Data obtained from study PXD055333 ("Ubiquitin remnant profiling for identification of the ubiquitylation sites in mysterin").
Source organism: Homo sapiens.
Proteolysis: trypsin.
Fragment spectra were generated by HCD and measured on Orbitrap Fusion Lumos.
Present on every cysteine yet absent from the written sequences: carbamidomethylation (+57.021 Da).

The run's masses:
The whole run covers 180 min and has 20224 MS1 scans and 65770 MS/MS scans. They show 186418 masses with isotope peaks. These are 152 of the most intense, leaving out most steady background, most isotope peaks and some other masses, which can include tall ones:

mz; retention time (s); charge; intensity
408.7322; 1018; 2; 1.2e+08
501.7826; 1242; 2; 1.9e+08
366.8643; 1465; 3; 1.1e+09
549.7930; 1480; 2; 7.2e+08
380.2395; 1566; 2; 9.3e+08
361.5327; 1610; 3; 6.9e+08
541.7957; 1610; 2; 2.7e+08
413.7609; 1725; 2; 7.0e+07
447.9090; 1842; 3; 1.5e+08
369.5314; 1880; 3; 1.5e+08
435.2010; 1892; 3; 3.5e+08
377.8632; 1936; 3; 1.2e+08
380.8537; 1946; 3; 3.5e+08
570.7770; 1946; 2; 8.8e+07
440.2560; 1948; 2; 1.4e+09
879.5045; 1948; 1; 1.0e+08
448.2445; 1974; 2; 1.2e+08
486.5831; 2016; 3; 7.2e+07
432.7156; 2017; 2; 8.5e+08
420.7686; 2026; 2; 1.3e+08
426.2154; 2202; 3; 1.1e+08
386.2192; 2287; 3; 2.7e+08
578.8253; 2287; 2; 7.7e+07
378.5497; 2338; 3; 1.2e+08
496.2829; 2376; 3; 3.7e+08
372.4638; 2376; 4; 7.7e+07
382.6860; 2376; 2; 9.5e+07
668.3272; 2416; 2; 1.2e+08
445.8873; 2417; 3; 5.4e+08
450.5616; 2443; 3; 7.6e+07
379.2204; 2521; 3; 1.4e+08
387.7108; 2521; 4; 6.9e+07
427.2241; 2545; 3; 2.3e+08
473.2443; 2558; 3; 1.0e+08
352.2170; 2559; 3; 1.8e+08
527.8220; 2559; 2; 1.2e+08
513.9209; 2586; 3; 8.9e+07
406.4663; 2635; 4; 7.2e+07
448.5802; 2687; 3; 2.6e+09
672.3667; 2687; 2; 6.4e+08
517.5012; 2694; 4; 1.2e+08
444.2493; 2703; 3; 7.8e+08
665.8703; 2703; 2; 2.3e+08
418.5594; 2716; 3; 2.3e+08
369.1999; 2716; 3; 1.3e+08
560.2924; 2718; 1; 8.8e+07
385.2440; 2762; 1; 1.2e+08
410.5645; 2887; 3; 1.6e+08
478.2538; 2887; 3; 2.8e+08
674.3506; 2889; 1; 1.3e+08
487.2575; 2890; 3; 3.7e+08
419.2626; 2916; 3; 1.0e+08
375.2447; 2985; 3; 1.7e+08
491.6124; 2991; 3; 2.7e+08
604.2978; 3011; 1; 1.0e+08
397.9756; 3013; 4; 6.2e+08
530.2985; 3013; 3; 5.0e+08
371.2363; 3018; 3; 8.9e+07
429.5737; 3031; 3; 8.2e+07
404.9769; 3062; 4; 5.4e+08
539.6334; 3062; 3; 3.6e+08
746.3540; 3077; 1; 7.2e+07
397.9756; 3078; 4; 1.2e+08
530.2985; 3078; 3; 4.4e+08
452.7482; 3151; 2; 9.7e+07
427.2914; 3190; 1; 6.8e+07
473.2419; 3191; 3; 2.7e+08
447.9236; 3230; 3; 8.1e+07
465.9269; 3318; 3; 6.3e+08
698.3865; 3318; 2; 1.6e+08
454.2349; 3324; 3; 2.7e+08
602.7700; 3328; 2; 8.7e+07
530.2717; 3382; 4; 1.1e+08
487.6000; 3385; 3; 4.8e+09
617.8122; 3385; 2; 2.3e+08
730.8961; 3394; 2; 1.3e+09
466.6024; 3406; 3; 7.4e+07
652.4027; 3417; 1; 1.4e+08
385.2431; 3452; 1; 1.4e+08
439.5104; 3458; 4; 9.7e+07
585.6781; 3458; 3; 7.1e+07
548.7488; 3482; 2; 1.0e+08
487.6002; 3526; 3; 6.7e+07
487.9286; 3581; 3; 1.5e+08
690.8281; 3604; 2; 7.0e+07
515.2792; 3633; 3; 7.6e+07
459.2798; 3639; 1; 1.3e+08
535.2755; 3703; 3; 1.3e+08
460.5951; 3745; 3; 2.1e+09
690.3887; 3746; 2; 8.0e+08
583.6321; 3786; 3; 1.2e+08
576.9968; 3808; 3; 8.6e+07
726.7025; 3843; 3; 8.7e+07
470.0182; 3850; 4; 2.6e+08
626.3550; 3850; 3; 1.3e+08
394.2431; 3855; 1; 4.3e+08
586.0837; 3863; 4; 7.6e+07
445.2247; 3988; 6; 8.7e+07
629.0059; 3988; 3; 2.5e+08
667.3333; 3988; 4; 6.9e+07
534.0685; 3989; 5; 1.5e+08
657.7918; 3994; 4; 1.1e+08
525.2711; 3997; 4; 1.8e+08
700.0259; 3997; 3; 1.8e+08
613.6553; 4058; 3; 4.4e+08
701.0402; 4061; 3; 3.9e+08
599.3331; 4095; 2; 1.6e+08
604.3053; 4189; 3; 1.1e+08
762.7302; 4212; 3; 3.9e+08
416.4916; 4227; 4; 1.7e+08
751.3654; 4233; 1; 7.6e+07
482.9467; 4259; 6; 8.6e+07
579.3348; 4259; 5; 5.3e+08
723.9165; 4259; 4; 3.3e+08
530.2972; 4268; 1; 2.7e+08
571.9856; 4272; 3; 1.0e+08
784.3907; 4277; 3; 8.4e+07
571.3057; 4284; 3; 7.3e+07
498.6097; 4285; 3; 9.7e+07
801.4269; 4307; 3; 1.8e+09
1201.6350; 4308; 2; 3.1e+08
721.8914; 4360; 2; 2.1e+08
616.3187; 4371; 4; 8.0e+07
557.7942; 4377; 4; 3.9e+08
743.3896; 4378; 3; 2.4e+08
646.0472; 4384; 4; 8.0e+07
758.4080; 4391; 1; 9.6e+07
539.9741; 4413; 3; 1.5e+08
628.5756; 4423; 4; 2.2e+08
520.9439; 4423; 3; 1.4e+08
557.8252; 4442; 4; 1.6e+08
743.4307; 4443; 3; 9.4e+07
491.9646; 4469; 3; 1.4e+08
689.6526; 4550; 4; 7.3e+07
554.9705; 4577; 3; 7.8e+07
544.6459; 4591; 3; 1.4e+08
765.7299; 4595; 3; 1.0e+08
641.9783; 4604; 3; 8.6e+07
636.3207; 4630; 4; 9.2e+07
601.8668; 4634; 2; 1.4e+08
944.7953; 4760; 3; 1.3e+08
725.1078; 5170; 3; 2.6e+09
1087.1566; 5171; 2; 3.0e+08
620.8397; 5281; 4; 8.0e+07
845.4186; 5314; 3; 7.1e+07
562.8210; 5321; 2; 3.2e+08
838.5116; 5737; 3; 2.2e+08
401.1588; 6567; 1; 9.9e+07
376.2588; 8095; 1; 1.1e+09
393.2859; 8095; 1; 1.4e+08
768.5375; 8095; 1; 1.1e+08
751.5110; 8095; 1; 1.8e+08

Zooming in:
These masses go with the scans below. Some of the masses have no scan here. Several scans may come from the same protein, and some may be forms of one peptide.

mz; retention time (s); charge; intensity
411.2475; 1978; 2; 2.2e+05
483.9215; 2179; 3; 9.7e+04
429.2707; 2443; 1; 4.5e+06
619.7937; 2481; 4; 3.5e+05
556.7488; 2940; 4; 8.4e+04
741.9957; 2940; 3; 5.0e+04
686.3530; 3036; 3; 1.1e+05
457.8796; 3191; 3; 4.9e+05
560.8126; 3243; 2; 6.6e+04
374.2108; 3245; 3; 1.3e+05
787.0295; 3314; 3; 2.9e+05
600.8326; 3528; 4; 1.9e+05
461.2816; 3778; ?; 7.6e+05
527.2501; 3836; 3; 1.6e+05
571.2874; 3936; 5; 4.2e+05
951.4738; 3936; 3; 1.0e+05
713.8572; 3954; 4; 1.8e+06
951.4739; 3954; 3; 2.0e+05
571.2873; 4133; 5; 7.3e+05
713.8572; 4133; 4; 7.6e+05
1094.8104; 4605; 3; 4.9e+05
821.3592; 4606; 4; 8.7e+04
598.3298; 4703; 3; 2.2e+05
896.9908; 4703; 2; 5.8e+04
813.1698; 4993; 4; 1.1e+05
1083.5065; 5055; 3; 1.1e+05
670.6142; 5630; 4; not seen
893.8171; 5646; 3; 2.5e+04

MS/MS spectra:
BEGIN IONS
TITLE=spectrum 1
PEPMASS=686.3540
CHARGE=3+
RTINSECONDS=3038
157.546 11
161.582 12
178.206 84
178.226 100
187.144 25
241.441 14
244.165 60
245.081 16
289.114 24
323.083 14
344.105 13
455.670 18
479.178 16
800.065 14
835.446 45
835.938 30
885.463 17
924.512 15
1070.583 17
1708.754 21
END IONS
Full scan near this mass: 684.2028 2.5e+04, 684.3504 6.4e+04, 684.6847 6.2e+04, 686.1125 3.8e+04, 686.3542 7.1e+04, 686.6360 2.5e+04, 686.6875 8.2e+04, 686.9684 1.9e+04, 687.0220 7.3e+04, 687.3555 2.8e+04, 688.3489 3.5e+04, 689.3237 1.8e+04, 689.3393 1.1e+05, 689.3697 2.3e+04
What each peak is: y2 +PK 244.165, y13(2+) 835.446, b3 +SSN 289.114, y8-NH3 1070.583
Sequence: SSNVYGPHQYPEK(gg)VIPK, low, 60%

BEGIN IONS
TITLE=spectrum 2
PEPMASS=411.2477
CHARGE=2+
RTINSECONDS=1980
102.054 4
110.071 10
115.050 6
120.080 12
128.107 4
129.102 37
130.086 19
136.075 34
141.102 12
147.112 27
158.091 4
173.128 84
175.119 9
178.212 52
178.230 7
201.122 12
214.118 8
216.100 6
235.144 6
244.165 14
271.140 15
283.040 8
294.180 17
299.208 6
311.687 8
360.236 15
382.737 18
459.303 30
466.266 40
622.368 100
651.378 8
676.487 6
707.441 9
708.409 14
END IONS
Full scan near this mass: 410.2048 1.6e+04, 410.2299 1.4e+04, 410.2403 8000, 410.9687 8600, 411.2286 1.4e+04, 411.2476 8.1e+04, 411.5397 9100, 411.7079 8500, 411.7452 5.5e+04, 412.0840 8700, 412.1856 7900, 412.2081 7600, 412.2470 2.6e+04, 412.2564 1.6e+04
What each peak is: nothing assigned
Sequence: unknown

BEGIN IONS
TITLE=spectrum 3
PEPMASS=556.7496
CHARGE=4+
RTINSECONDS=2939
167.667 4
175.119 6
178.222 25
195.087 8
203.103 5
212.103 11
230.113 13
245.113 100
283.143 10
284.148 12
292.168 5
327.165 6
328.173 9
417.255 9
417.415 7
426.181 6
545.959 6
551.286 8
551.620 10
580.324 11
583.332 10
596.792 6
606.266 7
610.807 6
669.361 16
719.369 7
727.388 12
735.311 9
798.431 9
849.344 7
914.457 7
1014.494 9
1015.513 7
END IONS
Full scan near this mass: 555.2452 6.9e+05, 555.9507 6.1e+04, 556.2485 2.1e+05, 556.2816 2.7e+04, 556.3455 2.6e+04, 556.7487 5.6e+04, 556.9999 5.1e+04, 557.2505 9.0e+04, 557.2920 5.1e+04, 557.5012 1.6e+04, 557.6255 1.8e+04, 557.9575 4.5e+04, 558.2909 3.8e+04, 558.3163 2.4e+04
What each peak is: y1 +R 175.119, y2 +K(gg) 417.255, y3 +Y 580.324, y4 +F 727.388, y5 +A 798.431, y7 +TD 1014.494, b2 +GH 195.087, b7 606.266, b8 +E 735.311, b9 +N 849.344, b6-H2O(2+) 230.113
Sequence: GHPAGGEENMTETDAFYK(gg)R, very high, 99%

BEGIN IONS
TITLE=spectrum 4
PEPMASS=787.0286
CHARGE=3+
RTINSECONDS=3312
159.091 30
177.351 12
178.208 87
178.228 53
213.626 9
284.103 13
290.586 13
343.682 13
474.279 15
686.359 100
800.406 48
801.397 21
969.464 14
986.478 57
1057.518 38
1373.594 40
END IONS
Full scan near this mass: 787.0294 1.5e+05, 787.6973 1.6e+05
What each peak is: y3 +GK(gg)R 474.279, y5 +PD 686.359, y5(2+) 343.682, y6 +N 800.406, y7 +W 986.478, y8 +A 1057.518, b13 1373.594, y7-NH3 969.464, imm W 159.091
Sequence: MSQSHEDSLTSVAWNPDGK(gg)R, high, 90%

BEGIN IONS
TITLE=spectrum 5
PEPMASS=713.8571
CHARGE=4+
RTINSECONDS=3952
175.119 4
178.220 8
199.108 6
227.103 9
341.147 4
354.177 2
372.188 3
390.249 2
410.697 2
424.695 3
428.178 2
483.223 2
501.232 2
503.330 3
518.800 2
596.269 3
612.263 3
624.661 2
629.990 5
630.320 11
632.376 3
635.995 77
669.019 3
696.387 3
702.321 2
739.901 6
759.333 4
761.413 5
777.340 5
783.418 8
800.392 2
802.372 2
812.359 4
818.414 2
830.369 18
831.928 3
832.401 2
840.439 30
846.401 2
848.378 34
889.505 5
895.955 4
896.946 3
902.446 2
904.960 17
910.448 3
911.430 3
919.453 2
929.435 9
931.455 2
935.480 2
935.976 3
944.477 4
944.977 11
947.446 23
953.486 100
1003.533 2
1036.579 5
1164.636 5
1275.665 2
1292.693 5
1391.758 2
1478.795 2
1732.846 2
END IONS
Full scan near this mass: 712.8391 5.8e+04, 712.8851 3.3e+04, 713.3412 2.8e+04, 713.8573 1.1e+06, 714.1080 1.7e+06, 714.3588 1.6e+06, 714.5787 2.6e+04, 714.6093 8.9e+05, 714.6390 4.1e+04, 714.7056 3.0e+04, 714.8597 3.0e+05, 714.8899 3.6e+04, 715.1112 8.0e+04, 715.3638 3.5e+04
What each peak is: y1 +R 175.119, y3 +SK 390.249, y4 +I 503.330, y5 +E 632.376, y6 +E 761.413, y7 +K 889.505, y8 +F 1036.579, y9 +Q 1164.636, y10 +Q 1292.693, y11 +V 1391.758, y11(2+) 696.387, y12 +S 1478.795, y12(2+) 739.901, y13(2+) +S 783.418, y14(2+) +N 840.439, y15(2+) +E 904.960, y16(2+) +P 953.486, y16(3+) 635.995, y17(3+) +V 669.019, b2 +EK(gg) 372.188, b3 +E 501.232, b5 +EF 777.340, b6 +A 848.378, b6(2+) 424.695, b7 +V 947.446, y10-NH3 1275.665, y14-NH3(2+) 831.928, y15-H2O(2+) 895.955, y16-H2O(2+) 944.477, y16-NH3(2+) 944.977, b2-H2O 354.177, b3-H2O 483.223, b4-H2O 612.263, b5-H2O 759.333, b6-H2O 830.369, b7-H2O 929.435, a7 919.453, int(PE-CO) 199.108, int(PE) 227.103, int(PEN) 341.147, int(PENS) 428.178
Sequence: EK(gg)EEFAVPENSSVQQFKEEISKR, very high, 99%

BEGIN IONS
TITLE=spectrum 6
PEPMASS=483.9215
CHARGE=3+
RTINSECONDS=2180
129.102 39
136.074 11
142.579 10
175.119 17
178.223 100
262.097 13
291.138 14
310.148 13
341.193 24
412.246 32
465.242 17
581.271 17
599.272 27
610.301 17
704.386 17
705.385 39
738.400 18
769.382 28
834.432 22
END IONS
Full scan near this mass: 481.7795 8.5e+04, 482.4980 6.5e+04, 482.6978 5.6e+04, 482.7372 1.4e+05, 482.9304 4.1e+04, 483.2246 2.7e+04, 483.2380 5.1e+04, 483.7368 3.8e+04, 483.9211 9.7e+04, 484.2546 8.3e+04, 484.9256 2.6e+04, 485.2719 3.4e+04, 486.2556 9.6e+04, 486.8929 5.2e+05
What each peak is: y3 +HGK 341.193, y5 +EE 599.272, y7 +GI 769.382, b5 738.400, y1-H2O 129.102, y5-H2O 581.271, y5-H2O(2+) 291.138, imm Y 136.074
Sequence: K(gg)FKYGIEEHGK, low, 45% / KFK(gg)YGIEEHGK, low, 40%
Too few site-determining ions to place the modification firmly.

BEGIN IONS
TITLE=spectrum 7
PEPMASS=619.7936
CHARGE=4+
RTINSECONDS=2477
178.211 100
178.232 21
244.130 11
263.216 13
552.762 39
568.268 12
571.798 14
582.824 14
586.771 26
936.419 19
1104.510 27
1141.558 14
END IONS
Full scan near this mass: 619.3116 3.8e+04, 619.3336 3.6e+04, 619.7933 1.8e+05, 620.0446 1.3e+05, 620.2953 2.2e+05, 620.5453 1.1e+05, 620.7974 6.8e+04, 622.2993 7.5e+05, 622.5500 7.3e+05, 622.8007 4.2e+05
What each peak is: y7 936.419, y9 +PA 1104.510, y9(2+) 552.762, b12(2+) 586.771
Sequence: GKSDPYHATSGALSPAK(gg)DCGSQK, low, 55% / GKSDPYHATSGALSPAKDCGSQK(gg), very low, 5%
Too few site-determining ions to place the modification firmly.

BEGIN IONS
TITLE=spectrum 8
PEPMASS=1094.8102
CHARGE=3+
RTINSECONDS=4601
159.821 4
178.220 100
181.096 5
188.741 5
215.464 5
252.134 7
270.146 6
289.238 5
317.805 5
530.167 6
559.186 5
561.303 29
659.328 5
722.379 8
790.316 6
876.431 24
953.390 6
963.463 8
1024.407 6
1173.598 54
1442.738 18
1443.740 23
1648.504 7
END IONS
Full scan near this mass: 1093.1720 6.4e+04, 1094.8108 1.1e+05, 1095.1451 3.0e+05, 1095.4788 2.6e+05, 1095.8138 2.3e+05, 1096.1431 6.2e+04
What each peak is: y5 561.303, y8 +PMS 876.431, y9 +S 963.463, y11 +PL 1173.598, y14 +PTA 1442.738, b6 790.316, b5-H2O 530.167, int(PPG) 252.134, int(PTA) 270.146, y14+i 1443.740
Sequence: DCGSQK(gg)YAYFN(deam)GCSSPTAPLSPMSPPGYK, high, 90%

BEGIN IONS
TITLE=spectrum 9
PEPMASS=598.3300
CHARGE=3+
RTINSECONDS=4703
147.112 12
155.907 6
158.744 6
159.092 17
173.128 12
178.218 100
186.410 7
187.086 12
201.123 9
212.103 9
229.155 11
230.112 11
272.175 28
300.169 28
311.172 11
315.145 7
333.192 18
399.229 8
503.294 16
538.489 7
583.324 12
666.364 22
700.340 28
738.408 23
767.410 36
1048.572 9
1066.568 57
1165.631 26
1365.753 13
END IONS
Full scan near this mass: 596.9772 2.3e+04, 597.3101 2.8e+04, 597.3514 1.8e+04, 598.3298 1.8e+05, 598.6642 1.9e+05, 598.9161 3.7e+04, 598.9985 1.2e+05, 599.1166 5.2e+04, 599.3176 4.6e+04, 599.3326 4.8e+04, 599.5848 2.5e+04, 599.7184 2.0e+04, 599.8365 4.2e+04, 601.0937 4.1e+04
What each peak is: y1 +K 147.112, y2 +W 333.192, y4 +GL 503.294, y5 +Y 666.364, y6 +T 767.410, y8 +GK(gg) 1066.568, y9 +V 1165.631, y9(2+) 583.324, y11 +TV 1365.753, b2 +LW 300.169, y8-H2O 1048.572, y12-H2O(2+) 738.408, a2 272.175, int(TV-CO) 173.128, int(TV) 201.123, int(QT-H2O) 212.103, int(QT) 230.112, int(WQ) 315.145, imm W 159.092
Sequence: LWQTVVGK(gg)TYGLWK, very high, 99%

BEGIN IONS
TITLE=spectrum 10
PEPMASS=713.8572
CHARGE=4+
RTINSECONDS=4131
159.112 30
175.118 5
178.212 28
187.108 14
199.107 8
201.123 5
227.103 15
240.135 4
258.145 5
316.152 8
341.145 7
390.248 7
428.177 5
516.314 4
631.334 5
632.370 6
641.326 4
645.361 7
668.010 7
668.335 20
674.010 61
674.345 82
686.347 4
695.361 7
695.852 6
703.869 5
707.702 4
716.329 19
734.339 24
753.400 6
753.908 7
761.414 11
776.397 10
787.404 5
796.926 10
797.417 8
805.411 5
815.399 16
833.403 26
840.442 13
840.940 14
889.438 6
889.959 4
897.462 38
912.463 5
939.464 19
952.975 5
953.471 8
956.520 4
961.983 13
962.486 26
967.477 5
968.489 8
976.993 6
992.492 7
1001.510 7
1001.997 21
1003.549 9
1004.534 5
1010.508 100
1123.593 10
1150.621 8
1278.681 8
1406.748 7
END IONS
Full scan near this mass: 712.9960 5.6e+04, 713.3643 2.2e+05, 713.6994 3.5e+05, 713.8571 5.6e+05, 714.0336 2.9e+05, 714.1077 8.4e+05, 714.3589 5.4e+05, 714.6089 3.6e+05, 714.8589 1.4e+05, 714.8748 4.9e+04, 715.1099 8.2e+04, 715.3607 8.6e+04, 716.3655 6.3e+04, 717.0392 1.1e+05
Same precursor as scan 5, but 3 min later. A modification may sit on another residue here, which would move the fragments between the two sites. Recurring here: that scan's y1, y3, y5 and y6.
What each peak is: y1 +R 175.118, y3 +SK 390.248, y5 +EI 632.370, y6 +E 761.414, y7 +K(gg) 1003.549, y8 +F 1150.621, y9 +Q 1278.681, y10 +Q 1406.748, y10(2+) 703.869, y11(2+) +V 753.400, y12(2+) +S 796.926, y13(2+) +S 840.442, y14(2+) +N 897.462, y15(2+) +E 961.983, y16(2+) +P 1010.508, y16(3+) 674.010, b2 +EK 258.145, b6 734.339, b7 +V 833.403, y9-NH3(2+) 631.334, y10-NH3(2+) 695.361, y15-H2O(2+) 952.975, y15-NH3(2+) 953.471, y16-H2O(2+) 1001.510, y16-NH3(2+) 1001.997, b2-H2O 240.135, b6-H2O 716.329, b7-H2O 815.399, a7 805.411, int(SV-CO) 159.112, int(SV) 187.108, int(PE-CO) 199.107, int(IS) 201.123, int(PE) 227.103, int(PEN) 341.145, int(PENS) 428.177, y16(3+)+i 674.345, y11(2+)+i 753.908, y13(2+)+i 840.940, y15(2+)+i 962.486
Sequence: EKEEFAVPENSSVQQFK(gg)EEISKR, very high, 99%

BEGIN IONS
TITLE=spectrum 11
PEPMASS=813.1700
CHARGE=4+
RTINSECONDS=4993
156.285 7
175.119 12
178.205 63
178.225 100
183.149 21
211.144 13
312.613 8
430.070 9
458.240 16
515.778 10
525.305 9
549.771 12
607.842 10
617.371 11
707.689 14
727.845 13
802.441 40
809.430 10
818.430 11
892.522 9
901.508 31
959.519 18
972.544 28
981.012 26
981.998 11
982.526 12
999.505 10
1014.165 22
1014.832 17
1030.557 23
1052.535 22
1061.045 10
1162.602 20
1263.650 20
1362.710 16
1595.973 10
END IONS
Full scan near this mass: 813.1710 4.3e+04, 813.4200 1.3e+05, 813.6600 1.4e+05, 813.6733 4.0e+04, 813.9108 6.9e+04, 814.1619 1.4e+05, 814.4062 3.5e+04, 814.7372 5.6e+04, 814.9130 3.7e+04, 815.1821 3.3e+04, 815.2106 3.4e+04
What each peak is: y1 +R 175.119, y4 +PEG 458.240, y9 1162.602, y10 +T 1263.650, y11 +V 1362.710, y14(2+) +TAT 818.430, y17(2+) +PDI 981.012, y18(3+) +C 707.689, b6 525.305, b10 959.519, b11 +A 1030.557, y14-H2O(2+) 809.430
Sequence: APGSLVISAYAVCPDITATVTPDLK(gg)HPEGR, high, 90%

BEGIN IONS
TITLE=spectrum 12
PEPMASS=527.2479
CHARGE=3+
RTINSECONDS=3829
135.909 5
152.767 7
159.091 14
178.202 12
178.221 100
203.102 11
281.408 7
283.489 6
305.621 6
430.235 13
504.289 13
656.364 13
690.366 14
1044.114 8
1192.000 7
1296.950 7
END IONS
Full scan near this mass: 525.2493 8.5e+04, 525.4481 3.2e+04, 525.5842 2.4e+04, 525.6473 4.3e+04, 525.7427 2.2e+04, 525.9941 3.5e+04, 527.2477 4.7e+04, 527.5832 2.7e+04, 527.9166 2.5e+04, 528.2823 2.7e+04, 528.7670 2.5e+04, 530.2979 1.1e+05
What each peak is: y3 +K(gg)SR 504.289, y4 +W 690.366, a2 203.102, imm W 159.091
Sequence: TEWEGTWWK(gg)SR, low, 60%

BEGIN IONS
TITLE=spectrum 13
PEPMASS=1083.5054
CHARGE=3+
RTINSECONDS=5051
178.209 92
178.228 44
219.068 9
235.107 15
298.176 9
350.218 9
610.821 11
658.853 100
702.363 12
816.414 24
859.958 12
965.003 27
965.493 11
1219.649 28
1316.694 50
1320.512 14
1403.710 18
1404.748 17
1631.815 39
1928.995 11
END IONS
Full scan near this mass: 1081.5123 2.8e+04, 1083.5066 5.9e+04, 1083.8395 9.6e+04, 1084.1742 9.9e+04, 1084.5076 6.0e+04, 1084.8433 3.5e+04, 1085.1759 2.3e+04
What each peak is: y10 1219.649, y11 +P 1316.694, y11(2+) 658.853, y12 +S 1403.710, y12(2+) 702.363, y14 +PM 1631.815, y14(2+) 816.414, y17 +PLS 1928.995, y17(2+) 965.003, b2 +YA 235.107, b12 1320.512, int(PLS) 298.176
Sequence: YAYFN(deam)GCSSPTAPLSPMSPPGYK(gg)LVTGDR, low, 60%

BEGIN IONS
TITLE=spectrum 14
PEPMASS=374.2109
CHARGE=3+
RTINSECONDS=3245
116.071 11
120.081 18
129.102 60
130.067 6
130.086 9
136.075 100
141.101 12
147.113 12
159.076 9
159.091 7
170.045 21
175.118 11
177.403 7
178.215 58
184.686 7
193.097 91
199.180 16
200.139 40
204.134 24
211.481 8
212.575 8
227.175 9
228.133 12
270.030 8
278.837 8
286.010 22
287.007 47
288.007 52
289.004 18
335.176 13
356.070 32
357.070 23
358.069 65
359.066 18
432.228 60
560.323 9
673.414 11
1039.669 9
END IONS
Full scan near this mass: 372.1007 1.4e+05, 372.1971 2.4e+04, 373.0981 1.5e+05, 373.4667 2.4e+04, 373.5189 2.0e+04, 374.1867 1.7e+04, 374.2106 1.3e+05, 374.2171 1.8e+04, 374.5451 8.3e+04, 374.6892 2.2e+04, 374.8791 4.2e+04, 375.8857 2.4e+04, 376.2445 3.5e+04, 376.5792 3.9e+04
What each peak is: y1 +K 147.113, y2 +G 204.134, y3 +M 335.176, y4 +P 432.228, y5 +K 560.323, y6 +L 673.414, y1-H2O 129.102, y1-NH3 130.086, a2 193.097, imm Y 136.075
Sequence: GYNLLKPMGK, very high, 99%

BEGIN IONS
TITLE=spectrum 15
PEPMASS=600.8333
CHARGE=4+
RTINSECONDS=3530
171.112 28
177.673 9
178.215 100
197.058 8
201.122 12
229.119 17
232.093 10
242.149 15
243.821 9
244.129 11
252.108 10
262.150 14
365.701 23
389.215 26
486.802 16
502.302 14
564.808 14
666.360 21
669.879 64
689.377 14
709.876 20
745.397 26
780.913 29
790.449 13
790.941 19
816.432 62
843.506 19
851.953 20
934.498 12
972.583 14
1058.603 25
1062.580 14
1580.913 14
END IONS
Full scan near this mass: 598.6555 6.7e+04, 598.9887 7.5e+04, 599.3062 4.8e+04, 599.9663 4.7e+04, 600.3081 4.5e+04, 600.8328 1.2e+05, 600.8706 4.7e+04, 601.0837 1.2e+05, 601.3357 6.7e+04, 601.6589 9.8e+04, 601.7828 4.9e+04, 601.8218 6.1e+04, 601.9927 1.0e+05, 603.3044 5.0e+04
What each peak is: y2 +SR 262.150, y6(2+) 365.701, y10(2+) 564.808, y12(2+) +PL 669.879, y14(2+) +LQ 790.449, b9 1062.580
Sequence: K(gg)LAAGHELQPLAIVDQRPSSR, high, 90%

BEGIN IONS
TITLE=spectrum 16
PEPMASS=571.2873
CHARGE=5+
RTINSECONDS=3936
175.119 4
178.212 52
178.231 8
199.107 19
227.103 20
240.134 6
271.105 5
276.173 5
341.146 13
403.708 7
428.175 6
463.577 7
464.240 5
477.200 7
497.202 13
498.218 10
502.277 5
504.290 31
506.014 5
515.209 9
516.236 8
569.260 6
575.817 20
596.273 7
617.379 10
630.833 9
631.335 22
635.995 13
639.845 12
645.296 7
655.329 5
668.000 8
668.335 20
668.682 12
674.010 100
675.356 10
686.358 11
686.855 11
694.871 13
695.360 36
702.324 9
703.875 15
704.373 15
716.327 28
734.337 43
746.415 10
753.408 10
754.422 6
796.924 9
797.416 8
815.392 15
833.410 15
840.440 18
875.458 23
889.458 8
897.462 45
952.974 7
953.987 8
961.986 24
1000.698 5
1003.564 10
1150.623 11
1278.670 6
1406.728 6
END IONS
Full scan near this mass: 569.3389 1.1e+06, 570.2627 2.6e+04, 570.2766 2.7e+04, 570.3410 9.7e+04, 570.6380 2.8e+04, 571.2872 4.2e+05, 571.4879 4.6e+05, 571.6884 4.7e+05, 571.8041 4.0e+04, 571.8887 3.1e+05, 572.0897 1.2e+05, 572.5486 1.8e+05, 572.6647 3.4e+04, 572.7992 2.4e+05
The same neutral mass as scan 10, at another charge, but 3 min earlier. A modification may sit on another residue here, which would move the fragments between the two sites. Shared peaks include scan 10's y10, y10(2+), y11(2+), y12(2+), y13(2+), y14(2+), y15(2+) and y16(3+).
What each peak is: y1 +R 175.119, y3 +SK(gg) 504.290, y4 +I 617.379, y5 +E 746.415, y6 +E 875.458, y7 +K 1003.564, y7(2+) 502.277, y8 +F 1150.623, y8(2+) 575.817, y9 +Q 1278.670, y9(2+) 639.845, y10 +Q 1406.728, y10(2+) 703.875, y11(2+) +V 753.408, y12(2+) +S 796.924, y13(2+) +S 840.440, y14(2+) +N 897.462, y15(2+) +E 961.986, y16(3+) +P 674.010, b4 516.236, b6 +FA 734.337, b7 +V 833.410, y9-H2O(2+) 630.833, y9-NH3(2+) 631.335, y10-H2O(2+) 694.871, y10-NH3(2+) 695.360, y15-H2O(2+) 952.974, b2-H2O 240.134, b4-H2O 498.218, b5-H2O 645.296, b6-H2O 716.327, b7-H2O 815.392, int(PE-CO) 199.107, int(PE) 227.103, int(FK) 276.173, int(PEN) 341.146, int(PENS) 428.175, int(EEFA) 477.200, int(PENSS) 515.209, y10(2+)+i 704.373
Sequence: EKEEFAVPENSSVQQFKEEISK(gg)R, very high, 99%

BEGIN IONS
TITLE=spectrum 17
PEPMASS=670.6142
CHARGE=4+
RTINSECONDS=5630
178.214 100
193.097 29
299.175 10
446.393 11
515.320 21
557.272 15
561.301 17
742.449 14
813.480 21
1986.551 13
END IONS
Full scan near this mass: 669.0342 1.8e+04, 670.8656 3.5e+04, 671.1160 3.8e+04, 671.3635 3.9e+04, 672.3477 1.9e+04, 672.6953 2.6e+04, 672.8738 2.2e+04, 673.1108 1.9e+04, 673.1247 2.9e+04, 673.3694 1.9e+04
What each peak is: y5 515.320, y7 +NL 742.449, y8 +A 813.480, b5 561.301, a2 193.097
Sequence: GYNLLK(gg)PMGKVVTYGMANLLTGPK, very low, 35% / GYNLLKPMGK(gg)VVTYGMANLLTGPK, very low, 25%
Too few site-determining ions to place the modification firmly.

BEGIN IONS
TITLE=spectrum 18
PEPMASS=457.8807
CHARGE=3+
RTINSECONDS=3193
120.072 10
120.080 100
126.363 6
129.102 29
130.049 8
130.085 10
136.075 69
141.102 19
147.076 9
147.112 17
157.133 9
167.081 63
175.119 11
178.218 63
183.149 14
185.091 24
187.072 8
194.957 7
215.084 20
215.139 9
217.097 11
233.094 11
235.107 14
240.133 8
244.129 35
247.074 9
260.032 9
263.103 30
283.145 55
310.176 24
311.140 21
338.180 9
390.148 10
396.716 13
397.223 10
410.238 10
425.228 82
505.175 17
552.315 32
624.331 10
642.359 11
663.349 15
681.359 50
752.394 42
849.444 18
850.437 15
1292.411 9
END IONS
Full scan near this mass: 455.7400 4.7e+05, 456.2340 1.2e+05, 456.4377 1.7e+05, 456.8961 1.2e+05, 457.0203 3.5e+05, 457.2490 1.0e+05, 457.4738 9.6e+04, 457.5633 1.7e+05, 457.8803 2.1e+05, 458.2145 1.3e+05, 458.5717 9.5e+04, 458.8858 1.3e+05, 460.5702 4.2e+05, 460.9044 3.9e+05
What each peak is: y1 +K 147.112, y2 +Y 310.176, y3 +K(gg) 552.315, y4 +E 681.359, y5 +A 752.394, y6 +P 849.444, y6(2+) 425.228, y1-H2O 129.102, y1-NH3 130.085, y2-NH3(2+) 147.076, y4-H2O 663.349, b3-H2O 390.148, b4-H2O 505.175, a2 233.094, int(FD-CO) 235.107, int(FD) 263.103, imm F 120.080, imm Y 136.075
Sequence: EMFDPAEK(gg)YK, very high, 99%

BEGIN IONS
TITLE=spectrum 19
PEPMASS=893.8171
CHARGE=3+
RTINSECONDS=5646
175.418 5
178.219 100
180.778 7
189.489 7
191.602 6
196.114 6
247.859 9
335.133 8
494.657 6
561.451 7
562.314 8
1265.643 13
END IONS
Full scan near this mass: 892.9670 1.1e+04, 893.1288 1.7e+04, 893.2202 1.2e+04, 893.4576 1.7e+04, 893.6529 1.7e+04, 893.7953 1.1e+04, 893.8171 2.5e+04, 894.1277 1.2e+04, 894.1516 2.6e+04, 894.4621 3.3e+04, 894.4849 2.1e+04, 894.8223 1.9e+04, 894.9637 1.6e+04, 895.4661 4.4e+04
What each peak is: y12 1265.643, b3 +GYN 335.133
Sequence: GYNLLKPMGK(gg)VVTYGMANLLTGPK, low, 40% / GYNLLK(gg)PMGKVVTYGMANLLTGPK, very low, 20%
Too few site-determining ions to place the modification firmly.

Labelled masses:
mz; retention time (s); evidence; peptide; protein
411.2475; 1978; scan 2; unknown; -
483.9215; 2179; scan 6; K(gg)FKYGIEEHGK (site uncertain); GJA1
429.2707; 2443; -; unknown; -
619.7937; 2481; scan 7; GKSDPYHATSGALSPAK(gg)DCGSQK (uncertain); GJA1, if the peptide is right
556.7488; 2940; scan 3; GHPAGGEENMTETDAFYK(gg)R; CASP6
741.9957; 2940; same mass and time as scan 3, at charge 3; GHPAGGEENMTETDAFYK(gg)R; CASP6
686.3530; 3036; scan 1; SSNVYGPHQYPEK(gg)VIPK (uncertain); TGDS, if the peptide is right
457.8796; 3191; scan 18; EMFDPAEK(gg)YK; CASP6
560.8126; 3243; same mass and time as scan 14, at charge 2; GYNLLKPMGK; VAT1
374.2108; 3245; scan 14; GYNLLKPMGK; VAT1
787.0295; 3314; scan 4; MSQSHEDSLTSVAWNPDGK(gg)R; WDR26
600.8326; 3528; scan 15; K(gg)LAAGHELQPLAIVDQRPSSR; GJA1
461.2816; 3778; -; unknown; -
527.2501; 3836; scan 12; TEWEGTWWK(gg)SR (uncertain); SETDB1, if the peptide is right
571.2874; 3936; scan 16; EKEEFAVPENSSVQQFKEEISK(gg)R; UBQLN1
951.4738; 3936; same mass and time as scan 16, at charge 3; EKEEFAVPENSSVQQFKEEISK(gg)R; UBQLN1
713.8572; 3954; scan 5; EK(gg)EEFAVPENSSVQQFKEEISKR; UBQLN1
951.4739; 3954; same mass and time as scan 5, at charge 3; EK(gg)EEFAVPENSSVQQFKEEISKR; UBQLN1
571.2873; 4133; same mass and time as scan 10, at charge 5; EKEEFAVPENSSVQQFK(gg)EEISKR; UBQLN1
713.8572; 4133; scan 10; EKEEFAVPENSSVQQFK(gg)EEISKR; UBQLN1
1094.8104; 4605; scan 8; DCGSQK(gg)YAYFN(deam)GCSSPTAPLSPMSPPGYK; GJA1
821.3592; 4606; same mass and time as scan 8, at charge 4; DCGSQK(gg)YAYFN(deam)GCSSPTAPLSPMSPPGYK; GJA1
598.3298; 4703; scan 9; LWQTVVGK(gg)TYGLWK; STRAP
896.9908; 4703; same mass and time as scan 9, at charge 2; LWQTVVGK(gg)TYGLWK; STRAP
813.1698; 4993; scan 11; APGSLVISAYAVCPDITATVTPDLK(gg)HPEGR; PFAS
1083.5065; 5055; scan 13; YAYFN(deam)GCSSPTAPLSPMSPPGYK(gg)LVTGDR (uncertain); GJA1, if the peptide is right
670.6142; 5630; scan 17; GYNLLK(gg)PMGKVVTYGMANLLTGPK (only a guess); VAT1, if the peptide is right
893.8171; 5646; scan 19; GYNLLKPMGK(gg)VVTYGMANLLTGPK (only a guess); VAT1, if the peptide is right

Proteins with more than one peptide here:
- Scans 3 and 18: 2 peptides of Caspase-6 (CASP6, P55212). These scans cover residues 10-38 of its 293 residues.
- Scans 6, 8 and 15: 3 peptides of Gap junction alpha-1 protein (GJA1, P17302). These scans cover residues 134-144, 259-287 and 346-366 of its 382 residues. Scans 7 and 13 may belong here too.